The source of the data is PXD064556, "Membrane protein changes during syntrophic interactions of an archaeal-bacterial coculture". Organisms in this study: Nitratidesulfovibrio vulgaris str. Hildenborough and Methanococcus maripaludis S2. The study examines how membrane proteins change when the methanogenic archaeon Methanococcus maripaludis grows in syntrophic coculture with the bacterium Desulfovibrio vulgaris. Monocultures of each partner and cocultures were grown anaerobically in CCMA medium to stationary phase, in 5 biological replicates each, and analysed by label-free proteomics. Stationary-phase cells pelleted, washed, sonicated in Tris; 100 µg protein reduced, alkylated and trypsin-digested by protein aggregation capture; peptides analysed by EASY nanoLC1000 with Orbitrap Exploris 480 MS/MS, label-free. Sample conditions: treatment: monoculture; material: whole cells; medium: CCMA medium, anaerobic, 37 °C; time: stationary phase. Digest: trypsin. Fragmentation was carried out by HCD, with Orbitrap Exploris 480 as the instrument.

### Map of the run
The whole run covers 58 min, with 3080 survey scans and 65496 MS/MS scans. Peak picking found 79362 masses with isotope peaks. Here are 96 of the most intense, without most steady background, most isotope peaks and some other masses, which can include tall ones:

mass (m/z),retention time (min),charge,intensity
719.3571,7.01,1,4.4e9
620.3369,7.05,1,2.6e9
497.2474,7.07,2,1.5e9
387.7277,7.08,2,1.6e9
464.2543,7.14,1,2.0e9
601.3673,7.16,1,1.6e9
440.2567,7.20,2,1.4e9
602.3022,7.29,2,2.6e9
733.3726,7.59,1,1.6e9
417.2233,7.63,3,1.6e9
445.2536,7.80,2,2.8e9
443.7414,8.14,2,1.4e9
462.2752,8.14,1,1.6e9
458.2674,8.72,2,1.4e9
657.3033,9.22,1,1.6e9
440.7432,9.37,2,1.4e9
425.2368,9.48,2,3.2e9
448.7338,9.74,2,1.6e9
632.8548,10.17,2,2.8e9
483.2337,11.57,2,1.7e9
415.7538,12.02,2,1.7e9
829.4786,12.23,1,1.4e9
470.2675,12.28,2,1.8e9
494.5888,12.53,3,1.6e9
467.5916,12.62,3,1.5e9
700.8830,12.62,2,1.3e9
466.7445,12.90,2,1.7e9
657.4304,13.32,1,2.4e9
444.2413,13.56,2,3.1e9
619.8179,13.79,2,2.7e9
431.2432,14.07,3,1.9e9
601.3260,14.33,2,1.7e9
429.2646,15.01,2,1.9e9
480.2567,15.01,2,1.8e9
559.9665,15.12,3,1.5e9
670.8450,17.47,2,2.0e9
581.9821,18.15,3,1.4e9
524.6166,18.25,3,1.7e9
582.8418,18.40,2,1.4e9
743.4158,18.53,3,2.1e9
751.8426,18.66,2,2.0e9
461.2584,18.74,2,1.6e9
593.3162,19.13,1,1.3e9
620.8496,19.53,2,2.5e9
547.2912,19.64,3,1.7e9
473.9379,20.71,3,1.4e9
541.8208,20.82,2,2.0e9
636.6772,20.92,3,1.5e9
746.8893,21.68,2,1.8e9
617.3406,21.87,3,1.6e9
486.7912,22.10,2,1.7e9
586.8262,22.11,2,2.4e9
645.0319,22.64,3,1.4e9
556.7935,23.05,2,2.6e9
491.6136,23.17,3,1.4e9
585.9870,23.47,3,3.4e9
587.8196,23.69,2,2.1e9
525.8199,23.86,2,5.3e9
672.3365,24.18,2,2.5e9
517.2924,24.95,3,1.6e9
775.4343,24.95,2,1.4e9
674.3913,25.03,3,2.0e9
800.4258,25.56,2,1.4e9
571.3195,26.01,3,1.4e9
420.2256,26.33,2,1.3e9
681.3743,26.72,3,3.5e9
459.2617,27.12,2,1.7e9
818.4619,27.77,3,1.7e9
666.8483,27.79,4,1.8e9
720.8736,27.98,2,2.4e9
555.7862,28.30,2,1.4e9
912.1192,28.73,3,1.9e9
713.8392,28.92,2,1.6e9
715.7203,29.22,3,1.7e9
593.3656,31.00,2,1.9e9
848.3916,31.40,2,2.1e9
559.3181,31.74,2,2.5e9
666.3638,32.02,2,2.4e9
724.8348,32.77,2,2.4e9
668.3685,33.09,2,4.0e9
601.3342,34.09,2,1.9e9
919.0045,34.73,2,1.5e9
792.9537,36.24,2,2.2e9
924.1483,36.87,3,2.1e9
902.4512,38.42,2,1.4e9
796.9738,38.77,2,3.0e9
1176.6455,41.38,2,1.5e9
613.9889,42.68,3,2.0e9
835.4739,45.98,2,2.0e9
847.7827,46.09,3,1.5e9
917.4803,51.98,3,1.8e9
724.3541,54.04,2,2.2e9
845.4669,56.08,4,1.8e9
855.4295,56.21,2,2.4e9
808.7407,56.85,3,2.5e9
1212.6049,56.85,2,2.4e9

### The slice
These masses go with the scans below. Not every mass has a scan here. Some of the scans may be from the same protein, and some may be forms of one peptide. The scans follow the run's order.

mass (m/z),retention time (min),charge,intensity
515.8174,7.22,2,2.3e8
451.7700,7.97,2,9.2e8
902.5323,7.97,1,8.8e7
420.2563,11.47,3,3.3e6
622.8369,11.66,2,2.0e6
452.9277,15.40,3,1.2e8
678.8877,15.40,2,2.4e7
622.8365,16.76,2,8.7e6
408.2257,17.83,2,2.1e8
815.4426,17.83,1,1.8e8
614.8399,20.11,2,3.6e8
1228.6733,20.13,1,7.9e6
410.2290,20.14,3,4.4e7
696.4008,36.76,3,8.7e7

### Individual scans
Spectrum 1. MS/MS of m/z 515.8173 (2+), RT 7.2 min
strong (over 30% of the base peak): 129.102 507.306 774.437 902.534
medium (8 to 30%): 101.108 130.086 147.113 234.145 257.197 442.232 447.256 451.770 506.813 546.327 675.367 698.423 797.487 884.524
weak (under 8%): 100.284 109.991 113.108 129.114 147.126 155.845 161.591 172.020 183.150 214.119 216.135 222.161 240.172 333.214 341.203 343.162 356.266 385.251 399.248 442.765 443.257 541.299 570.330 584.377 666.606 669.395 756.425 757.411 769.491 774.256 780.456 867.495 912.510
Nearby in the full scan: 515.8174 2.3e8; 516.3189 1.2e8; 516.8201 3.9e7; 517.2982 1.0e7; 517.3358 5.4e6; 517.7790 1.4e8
Assignment: KKVEVNVSK - very high, 99%
Protein: Large ribosomal subunit protein eL18 (rpl18e, Q6LXM7)
Ion assignments:
774.437: y7
129.102: y1-H2O
902.534: y8
507.306: precursor-NH3(2+)
234.145: y2
675.367: y6
451.770: y8(2+)
797.487: b7
147.113: y1
257.197: b2
884.524: b8
546.327: y5
447.256: y4
506.813: precursor-H2O(2+)
101.108: a1
130.086: y1-NH3
698.423: b6
442.232: int. VEVN
584.377: b5
443.257: y8-NH3(2+)
356.266: b3
756.425: y7-H2O
216.135: y2-H2O
333.214: y3
399.248: b7(2+)
240.172: b2-NH3
769.491: a7
780.456: b7-NH3
442.765: b8(2+)
867.495: b8-NH3
214.119: int. VN
757.411: y7-NH3
341.203: b6-NH3(2+)
343.162: int. EVN

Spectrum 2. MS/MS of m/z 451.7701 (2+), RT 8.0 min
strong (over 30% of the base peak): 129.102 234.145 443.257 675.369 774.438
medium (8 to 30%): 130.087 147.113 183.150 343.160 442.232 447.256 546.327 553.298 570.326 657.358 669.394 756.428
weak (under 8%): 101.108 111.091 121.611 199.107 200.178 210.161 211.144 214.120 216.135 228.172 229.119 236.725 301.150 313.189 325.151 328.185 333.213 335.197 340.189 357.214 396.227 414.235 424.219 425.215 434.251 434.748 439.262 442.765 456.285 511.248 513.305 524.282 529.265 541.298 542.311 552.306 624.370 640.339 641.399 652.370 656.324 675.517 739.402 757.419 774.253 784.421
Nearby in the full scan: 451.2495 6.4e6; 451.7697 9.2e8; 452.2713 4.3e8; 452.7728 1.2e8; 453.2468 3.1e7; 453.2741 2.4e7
Against scan 1, the neutral mass is about 128.09 Da lighter. The peaks in common include that scan's y1, y2, y3, y4, y5, y6 and y7. Shifted by that mass, divided by the ion's charge: that scan's b3 to 228.172 (b2 here), b5 to 456.285 (b4 here), b6 to 570.326 (b5 here), b7 to 669.394 (b6 here), b7(2+) to 335.197 (b6(2+) here).
Assignment: KVEVNVSK - very high, 99%
Protein: Large ribosomal subunit protein eL18 (rpl18e, Q6LXM7)
Ion assignments:
129.102: y1-H2O
675.369: y6
774.438: y7
443.257: precursor-NH3(2+)
234.145: y2
147.113: y1
546.327: y5
442.232: int. VEVN
553.298: b5-NH3
657.358: y6-H2O
130.087: y1-NH3
343.160: int. EVN
447.256: y4
669.394: b6
756.428: b7
570.326: b5
652.370: b6-NH3
101.108: a1
333.213: y3
216.135: y2-H2O
325.151: int. EVN-H2O
214.120: int. VN
442.765: precursor-H2O(2+)
211.144: b2-NH3
228.172: b2
641.399: a6
456.285: b4
229.119: int. VE
210.161: b2-H2O
757.419: y7-NH3
357.214: b3
340.189: b3-NH3
739.402: b7-NH3
335.197: b6(2+)
313.189: int. VNV
328.185: int. VEV
200.178: a2
301.150: int. NVS
439.262: b4-NH3

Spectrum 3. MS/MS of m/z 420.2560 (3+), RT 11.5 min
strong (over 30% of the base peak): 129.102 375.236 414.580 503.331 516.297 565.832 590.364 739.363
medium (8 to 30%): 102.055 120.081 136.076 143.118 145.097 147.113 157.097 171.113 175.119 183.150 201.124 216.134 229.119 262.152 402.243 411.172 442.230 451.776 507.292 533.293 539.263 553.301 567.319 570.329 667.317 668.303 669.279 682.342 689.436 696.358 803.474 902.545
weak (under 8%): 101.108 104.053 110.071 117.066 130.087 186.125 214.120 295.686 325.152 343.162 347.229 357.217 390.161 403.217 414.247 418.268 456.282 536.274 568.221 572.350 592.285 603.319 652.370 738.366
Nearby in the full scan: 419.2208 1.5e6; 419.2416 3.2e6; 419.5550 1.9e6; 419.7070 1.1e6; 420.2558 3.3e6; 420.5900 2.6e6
Against scan 2, this peptide measures about 356.22 Da heavier. The peaks in common include that scan's b3, b4 and b5. Shifted by that mass: that scan's y1 to 503.331 (y4 here), y2 to 590.364 (y5 here), y3 to 689.436 (y6 here), y4 to 803.474 (y7 here), y5 to 902.545 (y8 here).
Assignment: KVEVNVSKISR - very high, 99%
Protein: Large ribosomal subunit protein eL18 (rpl18e, Q6LXM7)
Ion assignments:
590.364: y5
414.580: precursor-NH3(3+)
516.297: y9(2+)
375.236: y3
565.832: y10(2+)
503.331: y4
803.474: y7
553.301: b5-NH3
175.119: y1
507.292: y9-H2O(2+)
201.124: int. IS
451.776: y8(2+)
229.119: int. VE
902.545: y8
262.152: y2
689.436: y6
402.243: y7(2+)
570.329: b5
216.134: int. SK
442.230: int. VEVN
102.055: immonium E
343.162: int. EVN
214.120: int. VN
295.686: y5(2+)
456.282: b4
652.370: b6-NH3
325.152: int. EVN-H2O
186.125: int. VN-CO
572.350: y5-H2O
357.217: b3
101.108: a1

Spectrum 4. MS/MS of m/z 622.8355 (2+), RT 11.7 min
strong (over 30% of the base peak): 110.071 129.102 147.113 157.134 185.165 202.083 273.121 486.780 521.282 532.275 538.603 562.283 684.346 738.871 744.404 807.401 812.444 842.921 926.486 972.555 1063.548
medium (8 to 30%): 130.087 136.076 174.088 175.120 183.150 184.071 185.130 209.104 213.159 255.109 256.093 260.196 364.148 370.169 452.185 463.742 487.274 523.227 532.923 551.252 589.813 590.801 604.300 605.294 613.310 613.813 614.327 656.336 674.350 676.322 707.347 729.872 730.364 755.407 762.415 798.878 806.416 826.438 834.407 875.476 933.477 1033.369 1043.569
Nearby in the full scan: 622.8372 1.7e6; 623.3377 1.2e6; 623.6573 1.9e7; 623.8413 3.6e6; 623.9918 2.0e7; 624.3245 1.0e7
Assignment: NSAPIW(ox)KDVAK - low, 50% / something unlisted - low, 50%
Protein: Large ribosomal subunit protein eL18 (rpl18e, Q6LXM7), if the peptide is right
Ion assignments:
972.555: y8
744.404: y6-H2O
129.102: y1-H2O
202.083: b2
486.780: y8(2+)
273.121: b3
147.113: y1
614.327: precursor-NH3(2+)
762.415: y6
130.087: y1-NH3
255.109: b3-H2O
184.071: b2-H2O
174.088: a2
370.169: b4
755.407: int. PIW(ox)KDV
256.093: b3-NH3

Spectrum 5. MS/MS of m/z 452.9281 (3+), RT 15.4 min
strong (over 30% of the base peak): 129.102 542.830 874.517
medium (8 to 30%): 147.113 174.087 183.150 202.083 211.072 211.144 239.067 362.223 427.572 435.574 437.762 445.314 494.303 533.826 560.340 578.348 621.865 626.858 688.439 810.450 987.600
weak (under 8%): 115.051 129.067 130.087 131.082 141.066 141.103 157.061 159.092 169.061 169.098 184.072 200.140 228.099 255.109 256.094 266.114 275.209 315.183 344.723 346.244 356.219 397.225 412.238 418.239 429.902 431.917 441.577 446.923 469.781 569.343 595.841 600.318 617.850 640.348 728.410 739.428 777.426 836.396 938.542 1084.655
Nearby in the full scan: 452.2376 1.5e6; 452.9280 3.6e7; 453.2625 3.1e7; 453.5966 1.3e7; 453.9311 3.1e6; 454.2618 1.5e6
Assignment: NSAPIWKDVAKK - very high, 99%
Protein: Large ribosomal subunit protein eL18 (rpl18e, Q6LXM7)
Ion assignments:
542.830: y9(2+)
129.102: y1-H2O
874.517: y7
578.348: y10(2+)
183.150: int. PI-CO
362.223: y9(3+)
560.340: y5
147.113: y1
202.083: b2
621.865: y11(2+)
688.439: y6
437.762: y7(2+)
494.303: y8(2+)
174.087: a2
445.314: y4
211.144: int. PI
533.826: y9-H2O(2+)
987.600: y8
346.244: y3
159.092: immonium W
130.087: y1-NH3
640.348: int. PIWKD
169.098: int. AP
275.209: y2
200.140: int. AK
141.103: int. AP-CO
569.343: y10-H2O(2+)
446.923: precursor-H2O(3+)
315.183: int. WK
344.723: y6(2+)
1084.655: y9
184.072: b2-H2O
397.225: int. PIW
255.109: b3-H2O
256.094: b3-NH3

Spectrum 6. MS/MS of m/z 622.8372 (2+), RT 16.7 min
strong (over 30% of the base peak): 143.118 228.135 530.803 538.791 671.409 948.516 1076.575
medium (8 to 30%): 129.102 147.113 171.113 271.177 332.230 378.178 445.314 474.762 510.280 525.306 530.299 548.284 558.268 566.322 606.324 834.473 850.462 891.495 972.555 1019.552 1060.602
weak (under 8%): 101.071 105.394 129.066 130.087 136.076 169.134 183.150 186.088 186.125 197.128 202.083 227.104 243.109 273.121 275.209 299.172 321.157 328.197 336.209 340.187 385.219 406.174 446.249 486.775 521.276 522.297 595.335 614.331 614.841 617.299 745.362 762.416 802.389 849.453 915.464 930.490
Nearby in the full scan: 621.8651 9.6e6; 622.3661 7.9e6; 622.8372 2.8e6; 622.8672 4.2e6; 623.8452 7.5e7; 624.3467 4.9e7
Assignment: none found

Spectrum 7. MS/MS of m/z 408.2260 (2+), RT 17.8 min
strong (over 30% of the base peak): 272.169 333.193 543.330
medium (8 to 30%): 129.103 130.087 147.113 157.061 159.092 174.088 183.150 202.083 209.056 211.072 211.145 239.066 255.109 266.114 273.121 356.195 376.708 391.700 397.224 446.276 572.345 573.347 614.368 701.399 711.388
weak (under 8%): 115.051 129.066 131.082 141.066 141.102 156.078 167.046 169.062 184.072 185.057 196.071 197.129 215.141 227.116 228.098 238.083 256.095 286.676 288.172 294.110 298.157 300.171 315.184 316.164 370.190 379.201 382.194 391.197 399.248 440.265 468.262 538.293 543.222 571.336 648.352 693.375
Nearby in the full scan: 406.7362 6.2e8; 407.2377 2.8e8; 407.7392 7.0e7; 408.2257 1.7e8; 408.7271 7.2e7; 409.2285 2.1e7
Relative to scan 5, this peptide measures about 541.33 Da lighter. Shared peaks include that scan's b2 and y1. Moved by the same mass, divided by the ion's charge: that scan's y7 to 333.193 (y2 here), y8 to 446.276 (y3 here), y9 to 543.330 (y4 here), y9(2+) to 272.169 (y4(2+) here).
Assignment: NSAPIWK - very high, 99%
Protein: Large ribosomal subunit protein eL18 (rpl18e, Q6LXM7)
Ion assignments:
543.330: y4
333.193: y2
272.169: y4(2+)
614.368: y5
202.083: b2
174.088: a2
147.113: y1
701.399: y6
446.276: y3
159.092: immonium W
211.145: int. PI
130.087: y1-NH3
183.150: int. PI-CO
397.224: int. PIW
129.103: y1-H2O
255.109: b3-H2O
273.121: b3
316.164: y2-NH3
315.184: y2-H2O
184.072: b2-H2O
256.095: b3-NH3
185.057: b2-NH3
468.262: int. APIW
300.171: int. IW

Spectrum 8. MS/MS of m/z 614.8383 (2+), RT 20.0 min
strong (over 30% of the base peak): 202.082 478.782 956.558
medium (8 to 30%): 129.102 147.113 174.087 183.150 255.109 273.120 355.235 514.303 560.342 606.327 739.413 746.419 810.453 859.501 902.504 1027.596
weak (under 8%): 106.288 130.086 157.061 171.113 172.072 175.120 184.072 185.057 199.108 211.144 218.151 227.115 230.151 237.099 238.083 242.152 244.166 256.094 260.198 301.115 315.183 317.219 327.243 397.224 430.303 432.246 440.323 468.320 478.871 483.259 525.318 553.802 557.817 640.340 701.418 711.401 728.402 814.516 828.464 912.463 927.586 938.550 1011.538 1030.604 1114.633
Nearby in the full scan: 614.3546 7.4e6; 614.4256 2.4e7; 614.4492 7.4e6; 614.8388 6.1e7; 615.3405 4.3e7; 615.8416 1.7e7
Against scan 5, the neutral mass is about 128.10 Da lighter. The peaks in common include that scan's b2 and y1. Shifted by that mass: scan 5's y3 to 218.151 (y2 here), y4 to 317.219 (y3 here), y5 to 432.246 (y4 here), y6 to 560.342 (y5 here), y7 to 746.419 (y6 here).
Assignment: NSAPIWKDVAK - very high, 99%
Protein: Large ribosomal subunit protein eL18 (rpl18e, Q6LXM7)
Ion assignments:
956.558: y8
478.782: y8(2+)
202.082: b2
746.419: y6
273.120: b3
129.102: y1-H2O
514.303: y9(2+)
255.109: b3-H2O
739.413: int. PIWKDV
147.113: y1
859.501: y7
1027.596: y9
606.327: precursor-NH3(2+)
174.087: a2
183.150: int. PI-CO
560.342: y5
184.072: b2-H2O
317.219: y3
218.151: y2
557.817: y10(2+)
256.094: b3-NH3
211.144: int. PI
912.463: b8
130.086: y1-NH3
432.246: y4
525.318: int. PIWK
397.224: int. PIW
171.113: int. VA
483.259: b5
185.057: b2-NH3
1114.633: y10
315.183: int. WK
938.550: y8-H2O

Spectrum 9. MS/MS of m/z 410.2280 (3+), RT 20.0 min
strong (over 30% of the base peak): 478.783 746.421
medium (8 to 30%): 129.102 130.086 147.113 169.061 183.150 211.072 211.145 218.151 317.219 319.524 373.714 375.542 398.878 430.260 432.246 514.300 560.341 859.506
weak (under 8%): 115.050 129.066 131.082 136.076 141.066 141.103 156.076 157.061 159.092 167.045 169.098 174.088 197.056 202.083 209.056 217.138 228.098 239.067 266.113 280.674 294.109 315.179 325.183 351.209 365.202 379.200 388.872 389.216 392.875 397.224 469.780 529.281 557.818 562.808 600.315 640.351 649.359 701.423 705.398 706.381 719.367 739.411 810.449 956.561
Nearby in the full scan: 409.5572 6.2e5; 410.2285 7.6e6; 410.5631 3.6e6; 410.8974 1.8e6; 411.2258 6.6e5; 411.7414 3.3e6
The same neutral mass as scan 8, in a different charge state and at about the same time. The peaks in common include that scan's y4, y5, y6, y7, y8, y8(2+), y9(2+) and y10(2+).
Assignment: NSAPIWKDVAK - very high, 99%
Protein: Large ribosomal subunit protein eL18 (rpl18e, Q6LXM7)
Ion assignments:
478.783: y8(2+)
746.421: y6
183.150: int. PI-CO
129.102: y1-H2O
432.246: y4
319.524: y8(3+)
147.113: y1
560.341: y5
859.506: y7
430.260: y7(2+)
211.145: int. PI
514.300: y9(2+)
317.219: y3
373.714: y6(2+)
218.151: y2
130.086: y1-NH3
159.092: immonium W
956.561: y8
174.088: a2
202.083: b2
640.351: int. PIWKD
280.674: y5(2+)
557.818: y10(2+)
141.103: int. AP-CO
169.098: int. AP
469.780: y8-H2O(2+)
397.224: int. PIW
529.281: int. WKDV
365.202: y6-NH3(2+)
739.411: int. PIWKDV

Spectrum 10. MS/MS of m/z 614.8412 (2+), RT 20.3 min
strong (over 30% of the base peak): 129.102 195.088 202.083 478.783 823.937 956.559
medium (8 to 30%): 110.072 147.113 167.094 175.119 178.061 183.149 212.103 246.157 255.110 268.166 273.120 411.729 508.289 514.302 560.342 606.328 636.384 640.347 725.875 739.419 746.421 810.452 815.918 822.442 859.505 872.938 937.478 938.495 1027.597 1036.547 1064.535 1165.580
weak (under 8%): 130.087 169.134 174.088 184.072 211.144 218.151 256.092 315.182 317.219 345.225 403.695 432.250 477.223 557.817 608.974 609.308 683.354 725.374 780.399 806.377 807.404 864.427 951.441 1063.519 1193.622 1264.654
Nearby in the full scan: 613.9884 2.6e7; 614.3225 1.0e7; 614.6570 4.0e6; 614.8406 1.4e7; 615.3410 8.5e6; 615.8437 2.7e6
The same neutral mass as scan 9, at another charge and at about the same time. Recurring here: that scan's y4, y5, y6, y7, y8, y8(2+), y9(2+) and y10(2+).
Assignment: NSAPIWKDVAK - very high, 99%
Protein: Large ribosomal subunit protein eL18 (rpl18e, Q6LXM7)
Ion assignments:
956.559: y8
478.783: y8(2+)
202.083: b2
129.102: y1-H2O
746.421: y6
273.120: b3
514.302: y9(2+)
147.113: y1
255.110: b3-H2O
1027.597: y9
739.419: int. PIWKDV
859.505: y7
640.347: int. PIWKD
606.328: precursor-NH3(2+)
183.149: int. PI-CO
560.342: y5
174.088: a2
256.092: b3-NH3
780.399: b7-NH3
218.151: y2
317.219: y3
130.087: y1-NH3
315.182: int. WK
184.072: b2-H2O
432.250: y4
557.817: y10(2+)
211.144: int. PI

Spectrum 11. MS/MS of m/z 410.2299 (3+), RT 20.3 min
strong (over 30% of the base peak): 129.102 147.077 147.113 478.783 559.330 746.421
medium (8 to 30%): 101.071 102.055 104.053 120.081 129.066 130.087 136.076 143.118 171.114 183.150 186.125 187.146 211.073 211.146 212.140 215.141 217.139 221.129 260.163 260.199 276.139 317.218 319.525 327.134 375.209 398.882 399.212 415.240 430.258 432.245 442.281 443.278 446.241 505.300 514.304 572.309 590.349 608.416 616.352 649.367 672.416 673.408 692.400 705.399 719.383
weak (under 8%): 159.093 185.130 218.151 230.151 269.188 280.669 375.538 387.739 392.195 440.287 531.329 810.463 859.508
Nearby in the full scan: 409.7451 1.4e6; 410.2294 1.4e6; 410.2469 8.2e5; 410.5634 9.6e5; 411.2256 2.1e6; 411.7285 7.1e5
The same neutral mass as scan 10, at another charge and at about the same time. The peaks in common include that scan's y1, y2, y3, y4, y6, y7, y8(2+) and y9(2+).
Assignment: NSAPIWKDVAK - very high, 99%
Protein: Large ribosomal subunit protein eL18 (rpl18e, Q6LXM7)
Ion assignments:
129.102: y1-H2O
478.783: y8(2+)
746.421: y6
147.113: y1
505.300: y9-H2O(2+)
130.087: y1-NH3
432.245: y4
319.525: y8(3+)
514.304: y9(2+)
317.218: y3
430.258: y7(2+)
399.212: b7(2+)
280.669: y5(2+)
218.151: y2
159.093: immonium W
859.508: y7

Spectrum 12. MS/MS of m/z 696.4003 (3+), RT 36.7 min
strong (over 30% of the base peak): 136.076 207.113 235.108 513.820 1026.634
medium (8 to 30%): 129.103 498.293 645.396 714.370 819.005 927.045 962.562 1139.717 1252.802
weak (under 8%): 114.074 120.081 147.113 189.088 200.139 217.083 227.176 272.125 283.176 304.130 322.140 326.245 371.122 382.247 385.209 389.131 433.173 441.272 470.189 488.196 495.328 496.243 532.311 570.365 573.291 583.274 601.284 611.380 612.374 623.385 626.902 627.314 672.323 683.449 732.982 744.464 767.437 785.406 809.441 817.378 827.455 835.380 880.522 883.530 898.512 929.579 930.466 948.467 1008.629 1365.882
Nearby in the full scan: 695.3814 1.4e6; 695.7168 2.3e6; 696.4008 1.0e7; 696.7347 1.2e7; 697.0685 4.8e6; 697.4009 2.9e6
Assignment: YASEGDVLLIPGKVLGAGSLK - low, 50% / YASEGDVILIPGKVLGAGSLK - low, 50%
Protein: Large ribosomal subunit protein eL18 (rpl18e, Q6LXM7)
Ion assignments, taking the likeliest candidate:
1026.634: y11
136.076: immonium Y
207.113: a2
513.820: y11(2+)
235.108: b2
927.045: y19(2+)
1139.717: y12
819.005: y17(2+)
1252.802: y13
645.396: y7
129.103: y1-H2O
962.562: y20(2+)
532.311: y6
389.131: int. SEGD
683.449: y14(2+)
570.365: y12(2+)
385.209: int. GDVL
744.464: y8
322.140: b3
929.579: y10
217.083: int. SE
883.530: y18(2+)
1365.882: y14
283.176: int. PGK
732.982: y15(2+)
835.380: b8
1008.629: y11-H2O
147.113: y1
189.088: int. SE-CO
326.245: int. VLL
272.125: int. GDV
817.378: b8-H2O
227.176: int. LL
626.902: y13(2+)
948.467: b9
433.173: b4-H2O
304.130: b3-H2O
495.328: int. PGKVL
382.247: int. PGKV
930.466: b9-H2O
441.272: int. DVLL

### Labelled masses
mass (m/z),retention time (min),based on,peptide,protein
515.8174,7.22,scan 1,KKVEVNVSK,rpl18e
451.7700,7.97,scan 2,KVEVNVSK,rpl18e
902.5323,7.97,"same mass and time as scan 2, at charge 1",KVEVNVSK,rpl18e
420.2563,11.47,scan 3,KVEVNVSKISR,rpl18e
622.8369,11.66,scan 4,NSAPIW(ox)KDVAK (uncertain),"rpl18e, if the peptide is right"
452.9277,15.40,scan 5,NSAPIWKDVAKK,rpl18e
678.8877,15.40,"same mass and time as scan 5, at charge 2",NSAPIWKDVAKK,rpl18e
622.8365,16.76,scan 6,no label,-
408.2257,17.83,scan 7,NSAPIWK,rpl18e
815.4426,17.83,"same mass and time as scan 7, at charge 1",NSAPIWK,rpl18e
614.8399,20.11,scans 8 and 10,NSAPIWKDVAK,rpl18e
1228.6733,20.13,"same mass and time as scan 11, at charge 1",NSAPIWKDVAK,rpl18e
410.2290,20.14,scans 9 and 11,NSAPIWKDVAK,rpl18e
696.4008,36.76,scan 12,YASEGDVLLIPGKVLGAGSLK (I or L uncertain),rpl18e

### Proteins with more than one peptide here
- Scans 1, 2, 3, 5, 7, 8, 9, 10, 11 and 12: 7 peptides of Large ribosomal subunit protein eL18 (rpl18e, Q6LXM7). These scans cover residues 25-36 and 43-75 of its 120 residues. Scan 4 may belong here too.